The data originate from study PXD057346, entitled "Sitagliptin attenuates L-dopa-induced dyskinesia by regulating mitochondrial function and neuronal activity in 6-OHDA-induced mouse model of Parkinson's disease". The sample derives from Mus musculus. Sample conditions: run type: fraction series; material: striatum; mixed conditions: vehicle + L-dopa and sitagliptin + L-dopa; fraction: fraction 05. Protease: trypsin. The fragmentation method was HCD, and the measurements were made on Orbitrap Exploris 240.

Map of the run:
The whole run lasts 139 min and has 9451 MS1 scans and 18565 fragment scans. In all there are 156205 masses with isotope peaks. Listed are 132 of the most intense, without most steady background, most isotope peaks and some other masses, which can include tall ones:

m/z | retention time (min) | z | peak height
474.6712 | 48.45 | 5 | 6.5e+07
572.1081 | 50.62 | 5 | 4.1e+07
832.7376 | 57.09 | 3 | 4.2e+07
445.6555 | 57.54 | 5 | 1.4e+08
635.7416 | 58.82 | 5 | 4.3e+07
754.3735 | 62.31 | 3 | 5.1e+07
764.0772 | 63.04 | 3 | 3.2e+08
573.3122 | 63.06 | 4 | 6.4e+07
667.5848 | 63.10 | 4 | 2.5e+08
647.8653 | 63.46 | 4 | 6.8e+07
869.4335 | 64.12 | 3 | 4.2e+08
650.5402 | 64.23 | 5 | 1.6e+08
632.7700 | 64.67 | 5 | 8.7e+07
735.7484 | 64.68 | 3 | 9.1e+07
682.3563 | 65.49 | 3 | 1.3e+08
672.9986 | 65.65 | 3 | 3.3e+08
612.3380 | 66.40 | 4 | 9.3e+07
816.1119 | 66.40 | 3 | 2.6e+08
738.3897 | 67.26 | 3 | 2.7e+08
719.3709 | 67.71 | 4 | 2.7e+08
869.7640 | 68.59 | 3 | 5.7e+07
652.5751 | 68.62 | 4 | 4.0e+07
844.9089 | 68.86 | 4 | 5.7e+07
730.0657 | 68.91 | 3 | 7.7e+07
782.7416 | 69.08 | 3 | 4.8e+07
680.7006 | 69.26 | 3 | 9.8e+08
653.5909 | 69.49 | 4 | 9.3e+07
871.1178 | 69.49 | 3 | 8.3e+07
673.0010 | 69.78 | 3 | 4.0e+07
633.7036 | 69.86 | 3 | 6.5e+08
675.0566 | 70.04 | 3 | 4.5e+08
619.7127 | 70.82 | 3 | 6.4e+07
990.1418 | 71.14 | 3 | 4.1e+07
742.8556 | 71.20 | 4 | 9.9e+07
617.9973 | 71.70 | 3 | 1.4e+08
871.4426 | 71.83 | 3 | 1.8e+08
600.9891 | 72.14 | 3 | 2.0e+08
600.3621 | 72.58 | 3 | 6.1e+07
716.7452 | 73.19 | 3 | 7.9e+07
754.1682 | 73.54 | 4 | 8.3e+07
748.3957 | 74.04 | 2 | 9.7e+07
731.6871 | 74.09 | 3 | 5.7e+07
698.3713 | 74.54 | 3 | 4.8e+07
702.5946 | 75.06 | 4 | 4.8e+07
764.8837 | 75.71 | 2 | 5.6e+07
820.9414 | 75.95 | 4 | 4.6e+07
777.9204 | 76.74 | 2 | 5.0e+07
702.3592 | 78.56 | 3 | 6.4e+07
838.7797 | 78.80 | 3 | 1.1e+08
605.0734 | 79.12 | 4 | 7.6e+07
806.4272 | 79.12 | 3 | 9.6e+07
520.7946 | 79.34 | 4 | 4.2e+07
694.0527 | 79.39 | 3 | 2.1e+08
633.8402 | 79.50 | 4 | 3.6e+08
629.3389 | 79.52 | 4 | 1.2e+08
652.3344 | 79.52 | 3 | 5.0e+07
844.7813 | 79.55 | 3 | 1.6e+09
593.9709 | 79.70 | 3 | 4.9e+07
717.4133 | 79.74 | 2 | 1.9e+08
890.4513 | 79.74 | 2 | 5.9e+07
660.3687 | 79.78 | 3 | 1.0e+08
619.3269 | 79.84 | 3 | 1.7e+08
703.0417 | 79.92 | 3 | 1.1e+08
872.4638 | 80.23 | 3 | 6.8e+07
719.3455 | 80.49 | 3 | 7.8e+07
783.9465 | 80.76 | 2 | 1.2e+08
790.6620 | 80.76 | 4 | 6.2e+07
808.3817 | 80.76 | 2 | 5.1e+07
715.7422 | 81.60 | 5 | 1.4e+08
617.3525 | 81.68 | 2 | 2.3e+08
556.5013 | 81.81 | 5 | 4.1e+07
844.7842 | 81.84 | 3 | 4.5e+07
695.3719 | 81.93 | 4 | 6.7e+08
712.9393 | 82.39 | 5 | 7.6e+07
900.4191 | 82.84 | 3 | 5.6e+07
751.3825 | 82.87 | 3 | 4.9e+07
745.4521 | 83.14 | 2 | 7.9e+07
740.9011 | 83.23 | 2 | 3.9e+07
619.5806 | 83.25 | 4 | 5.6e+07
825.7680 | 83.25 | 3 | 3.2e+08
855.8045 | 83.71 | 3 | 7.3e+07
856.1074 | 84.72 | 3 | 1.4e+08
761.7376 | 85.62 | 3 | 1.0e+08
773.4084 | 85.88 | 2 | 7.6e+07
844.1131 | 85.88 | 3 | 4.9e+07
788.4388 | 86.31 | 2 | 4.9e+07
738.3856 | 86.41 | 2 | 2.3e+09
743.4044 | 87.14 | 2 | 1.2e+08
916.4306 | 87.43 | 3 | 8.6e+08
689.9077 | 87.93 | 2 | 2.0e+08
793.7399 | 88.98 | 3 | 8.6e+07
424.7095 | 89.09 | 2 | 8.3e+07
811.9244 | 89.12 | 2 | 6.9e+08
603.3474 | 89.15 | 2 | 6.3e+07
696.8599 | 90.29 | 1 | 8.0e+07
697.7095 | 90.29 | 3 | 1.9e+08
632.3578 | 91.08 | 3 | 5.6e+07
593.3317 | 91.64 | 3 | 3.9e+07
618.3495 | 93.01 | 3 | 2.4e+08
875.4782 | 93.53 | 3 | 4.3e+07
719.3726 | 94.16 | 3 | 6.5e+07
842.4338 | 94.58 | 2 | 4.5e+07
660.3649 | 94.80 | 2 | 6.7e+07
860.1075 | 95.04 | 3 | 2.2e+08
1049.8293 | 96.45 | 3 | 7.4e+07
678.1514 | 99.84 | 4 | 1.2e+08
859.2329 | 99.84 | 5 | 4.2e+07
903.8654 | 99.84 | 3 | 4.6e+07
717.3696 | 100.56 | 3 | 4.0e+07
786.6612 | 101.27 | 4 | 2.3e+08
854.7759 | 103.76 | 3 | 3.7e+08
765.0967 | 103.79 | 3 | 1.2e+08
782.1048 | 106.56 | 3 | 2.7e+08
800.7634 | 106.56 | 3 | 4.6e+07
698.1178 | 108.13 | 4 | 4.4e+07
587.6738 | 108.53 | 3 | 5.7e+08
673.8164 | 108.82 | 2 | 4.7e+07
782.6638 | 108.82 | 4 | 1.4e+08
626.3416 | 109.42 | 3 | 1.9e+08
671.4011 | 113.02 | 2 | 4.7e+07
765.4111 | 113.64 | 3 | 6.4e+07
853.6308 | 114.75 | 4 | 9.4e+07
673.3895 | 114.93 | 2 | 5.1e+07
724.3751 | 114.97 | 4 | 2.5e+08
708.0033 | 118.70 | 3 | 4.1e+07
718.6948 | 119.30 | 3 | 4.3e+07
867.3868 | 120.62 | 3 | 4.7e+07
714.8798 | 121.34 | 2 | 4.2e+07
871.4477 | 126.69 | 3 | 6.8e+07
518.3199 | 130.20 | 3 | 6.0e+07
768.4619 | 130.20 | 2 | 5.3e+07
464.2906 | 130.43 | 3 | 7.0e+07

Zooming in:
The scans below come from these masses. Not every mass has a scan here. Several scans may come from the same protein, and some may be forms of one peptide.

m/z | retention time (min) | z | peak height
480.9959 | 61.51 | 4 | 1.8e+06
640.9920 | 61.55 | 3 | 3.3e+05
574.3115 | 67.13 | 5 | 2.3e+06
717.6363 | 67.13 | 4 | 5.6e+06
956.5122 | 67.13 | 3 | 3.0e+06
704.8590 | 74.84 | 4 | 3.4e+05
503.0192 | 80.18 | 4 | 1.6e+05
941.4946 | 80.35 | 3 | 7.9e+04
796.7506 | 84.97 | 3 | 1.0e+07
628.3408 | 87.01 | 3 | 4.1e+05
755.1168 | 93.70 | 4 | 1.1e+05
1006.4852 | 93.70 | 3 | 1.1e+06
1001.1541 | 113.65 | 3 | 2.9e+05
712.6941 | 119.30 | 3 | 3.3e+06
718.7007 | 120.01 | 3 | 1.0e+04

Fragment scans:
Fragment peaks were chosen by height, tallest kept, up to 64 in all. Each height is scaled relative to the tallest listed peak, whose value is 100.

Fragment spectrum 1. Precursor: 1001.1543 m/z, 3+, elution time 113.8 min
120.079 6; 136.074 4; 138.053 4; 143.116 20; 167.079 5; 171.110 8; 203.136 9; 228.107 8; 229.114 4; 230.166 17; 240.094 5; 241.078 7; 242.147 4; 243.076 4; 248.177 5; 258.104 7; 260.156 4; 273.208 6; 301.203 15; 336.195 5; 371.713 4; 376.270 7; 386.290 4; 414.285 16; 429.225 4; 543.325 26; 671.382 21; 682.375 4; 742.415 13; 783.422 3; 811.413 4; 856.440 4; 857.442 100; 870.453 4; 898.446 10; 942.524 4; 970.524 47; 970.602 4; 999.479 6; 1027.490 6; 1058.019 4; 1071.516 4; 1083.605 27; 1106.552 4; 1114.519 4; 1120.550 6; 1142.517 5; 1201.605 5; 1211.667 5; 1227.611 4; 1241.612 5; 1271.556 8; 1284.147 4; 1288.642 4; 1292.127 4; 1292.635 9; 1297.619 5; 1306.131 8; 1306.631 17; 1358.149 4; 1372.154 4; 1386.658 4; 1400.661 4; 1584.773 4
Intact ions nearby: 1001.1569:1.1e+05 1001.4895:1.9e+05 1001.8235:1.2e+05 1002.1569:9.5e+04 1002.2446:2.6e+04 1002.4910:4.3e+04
Annotated peaks:
203.136  y2 +LA
260.156  y3 +G
1201.605  y11
1288.642  y12 +S
301.203  b1 +(tmt)-A
414.285  b2 +I
543.325  b3 +E
671.382  b4 +Q
742.415  b5 +A
857.442  b6 +D
970.524  b7 +L
1083.605  b8 +L
1211.667  b9 +Q
1584.773  b12 +EED
1120.550  b18^2+
1241.612  b20^2+ +LE
1306.131  b21^2+ +E
242.147  y3-18
1400.661  y13-17
1297.619  b21-17^2+
273.208  a1
386.290  a2
143.116  int(GL-28)
171.110  int(GL)
229.114  int(DL)
240.094  int(EQ-18)
258.104  int(EQ)
429.225  int(SVLE)
682.375  int(PRSVLE)
230.166  intact tag
1306.631  b21^2+ isotope
Leading candidate: (tmt)-AIEQADLLQEEDESPRSVLEEMGLA
P(correct): 99%

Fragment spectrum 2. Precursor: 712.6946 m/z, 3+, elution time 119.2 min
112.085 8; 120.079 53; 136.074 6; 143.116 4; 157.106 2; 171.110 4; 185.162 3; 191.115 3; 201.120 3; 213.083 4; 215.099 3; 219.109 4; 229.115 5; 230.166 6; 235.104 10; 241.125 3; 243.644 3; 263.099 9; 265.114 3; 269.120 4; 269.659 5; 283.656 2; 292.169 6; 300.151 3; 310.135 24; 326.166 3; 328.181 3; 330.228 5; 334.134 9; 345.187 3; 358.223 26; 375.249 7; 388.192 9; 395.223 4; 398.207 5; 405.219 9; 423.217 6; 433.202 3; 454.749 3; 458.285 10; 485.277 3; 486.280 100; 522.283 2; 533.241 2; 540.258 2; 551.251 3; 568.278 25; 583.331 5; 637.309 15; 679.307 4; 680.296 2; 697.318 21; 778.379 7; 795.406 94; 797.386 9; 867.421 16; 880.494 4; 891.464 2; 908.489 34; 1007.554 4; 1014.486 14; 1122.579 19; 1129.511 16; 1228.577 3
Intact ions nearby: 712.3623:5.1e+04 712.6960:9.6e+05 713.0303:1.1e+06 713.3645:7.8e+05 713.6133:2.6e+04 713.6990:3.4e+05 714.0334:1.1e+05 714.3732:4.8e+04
Annotated peaks:
405.219  y3 +FT(-h2o)R
568.278  y4 +Y
697.318  y5 +E
867.421  y7 +AV
1014.486  y8 +F
1129.511  y9 +D
1228.577  y10 +V
358.223  b1 +(tmt)-Q
486.280  b2 +Q
583.331  b3 +P
795.406  b5 +PD
908.489  b6 +L
1007.554  b7 +V
1122.579  b8 +D
157.106  y1-18
241.125  y2-17
388.192  y3-17
551.251  y4-17
679.307  y5-18
680.296  y5-17
778.379  b5-17
891.464  b6-17
330.228  a1
458.285  a2
880.494  a6
143.116  int(AV-28)
171.110  int(AV)
191.115  int(FA-28)
201.120  int(DL-28)
213.083  int(PD)
215.099  int(VD)
219.109  int(FA)
229.115  int(DL)
235.104  int(DF-28)
263.099  int(DF)
300.151  int(AVE)
310.135  int(PPD)
326.166  int(PDL)
328.181  int(DLV)
334.134  int(DFA)
423.217  int(PPDL)
433.202  int(VDFA)
522.283  int(PPDLV)
540.258  int(PDLVD)
637.309  int(PPDLVD)
112.085  imm R-17
120.079  imm F
136.074  imm Y
230.166  intact tag
Leading candidate: (tmt)-QQPPDLVDFAVEYFT(-h2o)R
P(correct): 75%
Other candidates: anything else, probability 25%

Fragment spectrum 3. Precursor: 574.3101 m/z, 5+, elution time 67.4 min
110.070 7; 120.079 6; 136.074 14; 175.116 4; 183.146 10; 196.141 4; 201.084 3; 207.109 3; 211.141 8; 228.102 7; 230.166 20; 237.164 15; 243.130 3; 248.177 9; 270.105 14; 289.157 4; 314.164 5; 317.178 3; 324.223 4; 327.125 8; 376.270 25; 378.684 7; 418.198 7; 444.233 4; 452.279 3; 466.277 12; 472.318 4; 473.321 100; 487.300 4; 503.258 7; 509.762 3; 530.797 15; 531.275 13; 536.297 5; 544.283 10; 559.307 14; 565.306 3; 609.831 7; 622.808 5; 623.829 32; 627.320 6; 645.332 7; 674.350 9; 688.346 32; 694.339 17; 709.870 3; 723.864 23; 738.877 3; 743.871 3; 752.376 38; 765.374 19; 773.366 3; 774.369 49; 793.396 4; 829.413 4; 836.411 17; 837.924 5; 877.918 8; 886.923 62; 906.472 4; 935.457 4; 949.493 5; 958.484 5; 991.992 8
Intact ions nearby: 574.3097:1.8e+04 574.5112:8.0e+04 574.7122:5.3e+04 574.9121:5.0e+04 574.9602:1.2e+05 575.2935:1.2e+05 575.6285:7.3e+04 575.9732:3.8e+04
Annotated peaks:
376.270  y1 +K(tmt)
473.321  y2 +P
237.164  y2^2+
503.258  b3 +(tmt)-SGE
466.277  b5^2+ +AK(tmt)
530.797  b6^2+ +E
559.307  b7^2+ +G
623.829  b8^2+ +E
688.346  b9^2+ +E
723.864  b10^2+ +A
752.376  b11^2+ +G
829.413  b13^2+ +PG
886.923  b14^2+ +D
935.457  b15^2+ +P
991.992  b16^2+ +L
877.918  b14-18^2+
183.146  int(PL-28)
201.084  int(EA)
211.141  int(PL)
243.130  int(LE)
270.105  int(PGD)
314.164  int(LEA)
324.223  int(PLL)
327.125  int(GPGD)
487.300  int(K(tmt)E)
230.166  intact tag
Leading candidate: (tmt)-SGEAK(tmt)EGEEAGPGDPLLEAVPK(tmt)
P(correct): 99%

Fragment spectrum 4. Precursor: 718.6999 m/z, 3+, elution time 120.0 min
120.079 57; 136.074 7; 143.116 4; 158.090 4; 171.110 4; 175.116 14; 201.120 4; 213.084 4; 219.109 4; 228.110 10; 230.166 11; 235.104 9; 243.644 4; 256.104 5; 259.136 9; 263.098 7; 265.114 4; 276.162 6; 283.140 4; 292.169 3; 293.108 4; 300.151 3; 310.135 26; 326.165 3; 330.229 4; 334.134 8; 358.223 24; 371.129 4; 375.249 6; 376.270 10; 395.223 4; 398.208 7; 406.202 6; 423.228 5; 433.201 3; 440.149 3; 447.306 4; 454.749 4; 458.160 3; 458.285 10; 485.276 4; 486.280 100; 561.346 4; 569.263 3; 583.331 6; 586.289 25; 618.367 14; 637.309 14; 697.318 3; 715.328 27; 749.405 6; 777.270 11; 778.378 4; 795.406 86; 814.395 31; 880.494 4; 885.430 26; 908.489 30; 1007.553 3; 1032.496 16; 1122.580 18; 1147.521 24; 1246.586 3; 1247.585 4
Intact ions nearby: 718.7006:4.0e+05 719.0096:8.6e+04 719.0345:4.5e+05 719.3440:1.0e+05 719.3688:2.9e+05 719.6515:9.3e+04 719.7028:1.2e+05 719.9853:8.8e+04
Annotated peaks:
175.116  y1 +R
276.162  y2 +T
423.228  y3 +F
586.289  y4 +Y
715.328  y5 +E
814.395  y6 +V
885.430  y7 +A
1032.496  y8 +F
1147.521  y9 +D
1246.586  y10 +V
358.223  b1 +(tmt)-Q
486.280  b2 +Q
583.331  b3 +P
795.406  b5 +PD
908.489  b6 +L
1007.553  b7 +V
1122.580  b8 +D
158.090  y1-17
259.136  y2-17
406.202  y3-17
569.263  y4-17
697.318  y5-18
778.378  b5-17
330.229  a1
458.285  a2
880.494  a6
143.116  int(AV-28)
171.110  int(AV)
213.084  int(PD)
219.109  int(FA)
235.104  int(DF-28)
263.098  int(DF)
265.114  int(EY-28)
293.108  int(EY)
300.151  int(AVE)
310.135  int(PPD)
326.165  int(PDL)
334.134  int(DFA)
433.201  int(VDFA)
637.309  int(PPDLVD)
120.079  imm F
136.074  imm Y
230.166  intact tag
1247.585  y10 isotope
Leading candidate: (tmt)-QQPPDLVDFAVEYFTR
P(correct): 99%

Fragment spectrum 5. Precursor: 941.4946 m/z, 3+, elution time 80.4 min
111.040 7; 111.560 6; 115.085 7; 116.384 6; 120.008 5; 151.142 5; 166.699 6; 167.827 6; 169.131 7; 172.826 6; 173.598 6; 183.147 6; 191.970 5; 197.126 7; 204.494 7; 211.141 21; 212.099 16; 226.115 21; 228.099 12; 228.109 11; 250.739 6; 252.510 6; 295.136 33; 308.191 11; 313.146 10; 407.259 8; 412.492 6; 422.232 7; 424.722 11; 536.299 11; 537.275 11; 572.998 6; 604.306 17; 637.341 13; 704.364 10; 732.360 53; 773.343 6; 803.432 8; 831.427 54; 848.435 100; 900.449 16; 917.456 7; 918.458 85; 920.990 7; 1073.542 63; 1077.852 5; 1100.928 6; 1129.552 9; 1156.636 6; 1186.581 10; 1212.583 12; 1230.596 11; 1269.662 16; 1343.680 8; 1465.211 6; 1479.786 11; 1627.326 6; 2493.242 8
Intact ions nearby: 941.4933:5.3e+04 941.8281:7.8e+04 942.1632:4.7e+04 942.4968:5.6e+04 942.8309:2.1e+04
Annotated peaks:
536.299  y2 +C(cam)K(tmt)
637.341  y3 +T
848.435  y5 +PN
424.722  y5^2+
1073.542  y7 +PQ
537.275  y7^2+
1269.662  y9 +PV
1479.786  y11 +PL
604.306  b4
732.360  b5 +Q
831.427  b6 +V
918.458  b7 +S
1129.552  b9 +PN
1230.596  b10 +T
1343.680  b11 +I
900.449  b7-18
1212.583  b10-18
704.364  a5
803.432  a6
169.131  int(PV-28)
183.147  int(IP-28)
197.126  int(PV)
211.141  int(IP)
212.099  int(PN)
226.115  int(PQ)
295.136  int(PNT-18)
308.191  int(PLP)
313.146  int(PNT)
407.259  int(PLPV)
422.232  int(PVPQ)
Leading candidate: (tmt)-SESAQVSPNTIPLPVPQPNTC(cam)K(tmt)
P(correct): 99%

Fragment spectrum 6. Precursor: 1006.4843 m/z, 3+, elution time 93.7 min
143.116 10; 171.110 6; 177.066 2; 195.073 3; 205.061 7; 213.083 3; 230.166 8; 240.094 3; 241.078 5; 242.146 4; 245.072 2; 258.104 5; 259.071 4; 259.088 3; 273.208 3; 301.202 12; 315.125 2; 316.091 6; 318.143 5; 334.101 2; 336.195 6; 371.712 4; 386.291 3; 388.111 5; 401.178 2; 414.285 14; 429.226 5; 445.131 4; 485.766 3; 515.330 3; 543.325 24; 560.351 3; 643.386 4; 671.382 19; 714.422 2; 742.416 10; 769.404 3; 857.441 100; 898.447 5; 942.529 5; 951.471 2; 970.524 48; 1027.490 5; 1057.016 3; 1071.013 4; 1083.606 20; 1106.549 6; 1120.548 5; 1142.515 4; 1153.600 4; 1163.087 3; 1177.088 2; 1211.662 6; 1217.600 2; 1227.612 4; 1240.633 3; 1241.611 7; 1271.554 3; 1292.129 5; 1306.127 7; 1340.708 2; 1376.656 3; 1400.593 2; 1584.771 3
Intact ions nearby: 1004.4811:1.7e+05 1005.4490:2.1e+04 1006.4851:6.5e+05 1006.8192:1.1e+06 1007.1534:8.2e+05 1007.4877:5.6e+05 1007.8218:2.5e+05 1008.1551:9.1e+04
Relative to scan 1, this peptide measures about 15.99 Da heavier. Shared peaks include scan 1's b5, b6, b7, b8, b9, b12, b20^2+ and b21^2+. Moved by the same mass: scan 1's y11 to 1217.600.
Annotated peaks:
1120.548  y10
1217.600  y11 +P
301.202  b1 +(tmt)-A
414.285  b2 +I
543.325  b3 +E
671.382  b4 +Q
742.416  b5 +A
857.441  b6 +D
970.524  b7 +L
1083.606  b8 +L
1211.662  b9 +Q
1340.708  b10 +E
1584.771  b12 +ED
1027.490  b16^2+
1071.013  b17^2+ +S
1177.088  b19^2+ +VL
1241.611  b20^2+ +E
1306.127  b21^2+ +E
242.146  y3-18
1153.600  y11-64
1240.633  y12-64
273.208  a1
386.291  a2
515.330  a3
643.386  a4
714.422  a5
942.529  a7
143.116  int(GL-28)
171.110  int(GL)
177.066  int(M(ox)G-28)
205.061  int(M(ox)G)
240.094  int(EQ-18)
241.078  int(EE-18)
245.072  int(ED)
258.104  int(EQ)
259.088  int(EE)
315.125  int(QAD)
316.091  int(EM(ox)G-18)
318.143  int(M(ox)GL)
334.101  int(EM(ox)G)
429.226  int(SVLE)
230.166  intact tag
Leading candidate: (tmt)-AIEQADLLQEEDESPRSVLEEM(ox)GLA
P(correct): 99%

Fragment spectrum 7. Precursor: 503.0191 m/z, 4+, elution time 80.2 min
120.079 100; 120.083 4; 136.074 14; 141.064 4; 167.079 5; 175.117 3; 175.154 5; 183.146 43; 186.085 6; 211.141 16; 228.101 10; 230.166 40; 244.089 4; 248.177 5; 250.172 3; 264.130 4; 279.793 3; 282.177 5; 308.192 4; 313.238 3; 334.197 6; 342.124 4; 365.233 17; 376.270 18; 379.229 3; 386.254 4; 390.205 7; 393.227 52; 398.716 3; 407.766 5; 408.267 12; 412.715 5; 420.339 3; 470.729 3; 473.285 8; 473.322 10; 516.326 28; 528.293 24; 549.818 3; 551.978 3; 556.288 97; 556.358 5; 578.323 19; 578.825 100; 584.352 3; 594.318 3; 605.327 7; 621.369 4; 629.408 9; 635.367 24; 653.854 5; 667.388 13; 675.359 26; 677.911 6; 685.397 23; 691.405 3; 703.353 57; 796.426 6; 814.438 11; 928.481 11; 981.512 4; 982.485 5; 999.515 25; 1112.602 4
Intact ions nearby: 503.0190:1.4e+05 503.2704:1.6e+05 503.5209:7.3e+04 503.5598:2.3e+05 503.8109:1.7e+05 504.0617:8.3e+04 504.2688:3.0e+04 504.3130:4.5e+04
Annotated peaks:
376.270  y1 +K(tmt)
473.322  y2 +P
556.358  y3 +T(-h2o)
685.397  y4 +E
814.438  y5 +E
928.481  y6 +N
999.515  y7 +A
1112.602  y8 +I
605.327  y9^2+ +P
653.854  y10^2+ +P
393.227  b1 +(tmt)-Y
556.288  b2 +Y
703.353  b3 +F
667.388  y4-18
334.197  y4-18^2+
796.426  y5-18
398.716  y5-18^2+
981.512  y7-18
982.485  y7-17
365.233  a1
528.293  a2
675.359  a3
183.146  int(PI-28)
186.085  int(AN)
211.141  int(PI)
244.089  int(NE)
282.177  int(PIA)
308.192  int(PPI)
342.124  int(EET(-h2o))
379.229  int(PPIA)
120.079  imm F
136.074  imm Y
230.166  intact tag
Leading candidate: (tmt)-YYFPPIANEET(-h2o)PK(tmt)
P(correct): 85%
Other candidates: anything else, probability 15%

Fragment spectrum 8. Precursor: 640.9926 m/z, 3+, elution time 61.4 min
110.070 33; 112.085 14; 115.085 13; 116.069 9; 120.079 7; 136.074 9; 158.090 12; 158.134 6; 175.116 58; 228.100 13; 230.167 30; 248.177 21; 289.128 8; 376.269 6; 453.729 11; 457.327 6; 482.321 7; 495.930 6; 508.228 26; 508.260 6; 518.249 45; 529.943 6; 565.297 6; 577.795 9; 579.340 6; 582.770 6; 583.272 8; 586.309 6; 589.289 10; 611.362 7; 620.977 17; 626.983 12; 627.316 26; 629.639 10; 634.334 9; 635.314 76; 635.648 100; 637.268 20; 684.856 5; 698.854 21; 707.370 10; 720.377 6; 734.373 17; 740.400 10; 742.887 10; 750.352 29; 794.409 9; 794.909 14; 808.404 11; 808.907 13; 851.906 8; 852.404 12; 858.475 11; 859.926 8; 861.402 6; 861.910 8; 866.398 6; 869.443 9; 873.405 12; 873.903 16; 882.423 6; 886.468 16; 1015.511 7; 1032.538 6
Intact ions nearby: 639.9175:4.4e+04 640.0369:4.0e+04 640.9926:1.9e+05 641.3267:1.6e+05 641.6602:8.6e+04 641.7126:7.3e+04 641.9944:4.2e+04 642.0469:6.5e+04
Annotated peaks:
175.116  y1 +R
508.228  y4 +AMM
637.268  y5 +E
750.352  y6 +L
453.729  y7^2+ +R
518.249  y8^2+ +E
582.770  y9^2+ +E
886.468  b5
1015.511  b6 +E
508.260  b6^2+
586.309  b7^2+ +R
707.370  b9^2+ +LE
742.887  b10^2+ +A
808.404  b11^2+ +M
158.090  y1-17
289.128  y2-17
482.321  b2-17
611.362  b3-17
740.400  b4-17
869.443  b5-17
577.795  b7-17^2+
634.334  b8-17^2+
698.854  b9-17^2+
734.373  b10-17^2+
858.475  a5
635.314  precursor-17^3+
112.085  imm R-17
230.167  intact tag
583.272  y9^2+ isotope
635.648  precursor-17^3+ isotope
808.907  b11^2+ isotope
Leading candidate: (tmt)-LREEEERLEAMMR
P(correct): 99%

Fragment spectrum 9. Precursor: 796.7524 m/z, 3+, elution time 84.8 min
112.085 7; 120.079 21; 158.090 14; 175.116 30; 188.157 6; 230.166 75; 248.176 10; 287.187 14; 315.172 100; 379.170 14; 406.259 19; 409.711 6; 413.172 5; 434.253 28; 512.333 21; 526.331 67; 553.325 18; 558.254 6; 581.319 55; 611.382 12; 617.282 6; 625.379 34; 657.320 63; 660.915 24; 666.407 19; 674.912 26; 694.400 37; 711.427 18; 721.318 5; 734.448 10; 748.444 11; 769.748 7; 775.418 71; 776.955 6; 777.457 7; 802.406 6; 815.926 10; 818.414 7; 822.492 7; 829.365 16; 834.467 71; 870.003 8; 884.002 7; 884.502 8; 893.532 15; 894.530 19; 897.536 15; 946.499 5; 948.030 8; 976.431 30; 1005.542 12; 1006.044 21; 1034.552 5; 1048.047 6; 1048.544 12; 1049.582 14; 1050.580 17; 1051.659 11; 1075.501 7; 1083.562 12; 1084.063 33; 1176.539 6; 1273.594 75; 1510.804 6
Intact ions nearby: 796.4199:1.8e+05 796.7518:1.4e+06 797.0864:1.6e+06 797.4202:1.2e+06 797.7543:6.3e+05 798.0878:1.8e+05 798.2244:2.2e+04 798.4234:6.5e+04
Annotated peaks:
175.116  y1 +R
379.170  y3 +GM(ox)
721.318  y6 +VQD
287.187  b1 +(tmt)-G
434.253  b2 +F
581.319  b3 +F
694.400  b4 +I
1051.659  b5 +K(tmt)
526.331  b5^2+
625.379  b7^2+ +PT
674.912  b8^2+ +V
748.444  b9^2+ +F
776.955  b10^2+ +G
834.467  b11^2+ +D
884.002  b12^2+ +V
948.030  b13^2+ +Q
1005.542  b14^2+ +D
158.090  y1-17
315.172  y3-64
558.254  y5-64
657.320  y6-64
829.365  y8-64
976.431  y9-64
1075.501  y10-64
1176.539  y11-64
1273.594  y12-64
406.259  a2
553.325  a3
666.407  a4
775.418  precursor-64^3+
617.282  int(PTVFGD)
112.085  imm R-17
120.079  imm F
230.166  intact tag
777.457  b10^2+ isotope
884.502  b12^2+ isotope
1006.044  b14^2+ isotope
Leading candidate: (tmt)-GFFIK(tmt)PTVFGDVQDGM(ox)R
P(correct): 99%

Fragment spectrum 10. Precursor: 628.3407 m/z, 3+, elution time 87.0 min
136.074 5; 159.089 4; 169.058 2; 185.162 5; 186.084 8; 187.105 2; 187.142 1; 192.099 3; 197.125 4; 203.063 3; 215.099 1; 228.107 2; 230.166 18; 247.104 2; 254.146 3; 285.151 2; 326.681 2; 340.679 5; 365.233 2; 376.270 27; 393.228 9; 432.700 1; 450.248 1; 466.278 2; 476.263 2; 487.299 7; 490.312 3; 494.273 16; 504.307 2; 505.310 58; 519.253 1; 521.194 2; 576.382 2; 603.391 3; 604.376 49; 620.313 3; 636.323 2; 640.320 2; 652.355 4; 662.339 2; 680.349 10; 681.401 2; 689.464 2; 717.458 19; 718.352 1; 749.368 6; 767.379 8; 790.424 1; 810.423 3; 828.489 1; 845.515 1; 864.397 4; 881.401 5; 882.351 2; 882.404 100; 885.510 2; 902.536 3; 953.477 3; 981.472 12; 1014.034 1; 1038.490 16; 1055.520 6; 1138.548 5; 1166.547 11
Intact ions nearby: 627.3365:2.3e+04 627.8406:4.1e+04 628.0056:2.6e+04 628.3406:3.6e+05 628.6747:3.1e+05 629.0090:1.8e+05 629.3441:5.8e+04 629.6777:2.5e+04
Annotated peaks:
376.270  y1 +K(tmt)
505.310  y2 +E
604.376  y3 +V
717.458  y4 +L
845.515  y5 +Q
902.536  y6 +G
393.228  b1 +(tmt)-Y
494.273  b2 +T
680.349  b3 +W
767.379  b4 +S
882.404  b5 +D
981.472  b6 +V
1038.490  b7 +G
1166.547  b8 +Q
487.299  y2-18
828.489  y5-17
885.510  y6-17
476.263  b2-18
662.339  b3-18
749.368  b4-18
864.397  b5-18
365.233  a1
466.278  a2
652.355  a3
953.477  a6
1138.548  a8
186.084  int(GQ)
187.105  int(DV-28)
203.063  int(SD)
215.099  int(DV)
285.151  int(VGQ)
136.074  imm Y
159.089  imm W
230.166  intact tag
Leading candidate: (tmt)-YTWSDVGQLVEK(tmt)
P(correct): 99%

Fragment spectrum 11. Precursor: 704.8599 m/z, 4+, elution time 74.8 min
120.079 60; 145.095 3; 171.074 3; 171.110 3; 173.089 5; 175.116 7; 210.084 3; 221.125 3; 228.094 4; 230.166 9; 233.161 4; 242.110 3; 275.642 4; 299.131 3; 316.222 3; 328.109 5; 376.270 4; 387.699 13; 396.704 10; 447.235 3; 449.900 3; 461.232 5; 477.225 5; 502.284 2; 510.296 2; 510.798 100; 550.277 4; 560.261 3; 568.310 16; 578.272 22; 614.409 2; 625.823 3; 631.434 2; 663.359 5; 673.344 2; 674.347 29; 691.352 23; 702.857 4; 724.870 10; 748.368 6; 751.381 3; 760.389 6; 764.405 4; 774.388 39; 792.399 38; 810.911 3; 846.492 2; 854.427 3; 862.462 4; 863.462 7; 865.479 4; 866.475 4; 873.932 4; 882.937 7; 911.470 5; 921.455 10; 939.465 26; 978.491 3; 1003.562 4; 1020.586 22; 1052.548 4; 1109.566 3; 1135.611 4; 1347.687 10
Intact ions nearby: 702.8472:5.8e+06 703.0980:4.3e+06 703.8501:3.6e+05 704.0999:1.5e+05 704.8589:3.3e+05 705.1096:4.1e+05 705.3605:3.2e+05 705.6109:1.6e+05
Annotated peaks:
175.116  y1 +R
631.434  y3 +VK(tmt)
316.222  y3^2+
1020.586  y6 +PYE
510.798  y6^2+
1135.611  y7 +D
568.310  y7^2+
625.823  y8^2+ +D
1347.687  y9 +P
674.347  y9^2+
449.900  y9^3+
724.870  y10^2+ +T
760.389  y11^2+ +A
810.911  y12^2+ +T
854.427  y13^2+ +S
882.937  y14^2+ +G
477.225  b2 +(tmt)-SC(cam)
578.272  b3 +T
691.352  b4 +L
792.399  b5 +T
939.465  b6 +F
1052.548  b7 +L
1109.566  b8 +G
614.409  y3-17
1003.562  y6-17
502.284  y6-17^2+
751.381  y11-18^2+
873.932  y14-18^2+
560.261  b3-18
673.344  b4-18
774.388  b5-18
921.455  b6-18
550.277  a3
663.359  a4
764.405  a5
911.470  a6
145.095  int(TA-28)
171.110  int(LG)
173.089  int(TA)
328.109  int(PDD)
120.079  imm F
230.166  intact tag
Leading candidate: (tmt)-SC(cam)TLTFLGSTATPDDPYEVK(tmt)R
P(correct): 99%

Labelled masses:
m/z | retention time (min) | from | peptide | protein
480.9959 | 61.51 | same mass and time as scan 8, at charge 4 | (tmt)-LREEEERLEAMMR | Map7d2
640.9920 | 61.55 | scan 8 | (tmt)-LREEEERLEAMMR | Map7d2
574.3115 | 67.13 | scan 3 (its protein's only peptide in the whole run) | (tmt)-SGEAK(tmt)EGEEAGPGDPLLEAVPK(tmt) | Cdc37 (rests on one peptide)
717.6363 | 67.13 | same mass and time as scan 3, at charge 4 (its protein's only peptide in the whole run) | (tmt)-SGEAK(tmt)EGEEAGPGDPLLEAVPK(tmt) | Cdc37 (rests on one peptide)
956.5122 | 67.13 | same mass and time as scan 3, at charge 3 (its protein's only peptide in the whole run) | (tmt)-SGEAK(tmt)EGEEAGPGDPLLEAVPK(tmt) | Cdc37 (rests on one peptide)
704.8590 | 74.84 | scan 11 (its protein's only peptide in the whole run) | (tmt)-SC(cam)TLTFLGSTATPDDPYEVK(tmt)R | Acy3 (rests on one peptide)
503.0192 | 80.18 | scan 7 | (tmt)-YYFPPIANEET(-h2o)PK(tmt) | Map7d2
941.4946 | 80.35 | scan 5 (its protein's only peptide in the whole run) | (tmt)-SESAQVSPNTIPLPVPQPNTC(cam)K(tmt) | Fbln2 (rests on one peptide)
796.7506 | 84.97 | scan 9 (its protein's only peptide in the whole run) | (tmt)-GFFIK(tmt)PTVFGDVQDGM(ox)R | Aldh1b1 (rests on one peptide)
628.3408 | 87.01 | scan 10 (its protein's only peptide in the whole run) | (tmt)-YTWSDVGQLVEK(tmt) | Agl (rests on one peptide)
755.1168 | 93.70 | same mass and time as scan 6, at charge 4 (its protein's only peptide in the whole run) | (tmt)-AIEQADLLQEEDESPRSVLEEM(ox)GLA | Ap1s1 (rests on one peptide)
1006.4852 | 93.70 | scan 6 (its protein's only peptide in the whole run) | (tmt)-AIEQADLLQEEDESPRSVLEEM(ox)GLA | Ap1s1 (rests on one peptide)
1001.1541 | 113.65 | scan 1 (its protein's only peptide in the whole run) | (tmt)-AIEQADLLQEEDESPRSVLEEMGLA | Ap1s1 (rests on one peptide)
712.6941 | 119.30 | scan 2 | (tmt)-QQPPDLVDFAVEYFT(-h2o)R (uncertain) | Prkar2a, if the peptide is right
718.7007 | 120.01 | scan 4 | (tmt)-QQPPDLVDFAVEYFTR | Prkar2a

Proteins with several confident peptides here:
- Scans 7 and 8: 2 peptides of MAP7 domain-containing protein 2 (Map7d2, A2AG50). These scans cover residues 142-154 and 361-373 of its 781 residues.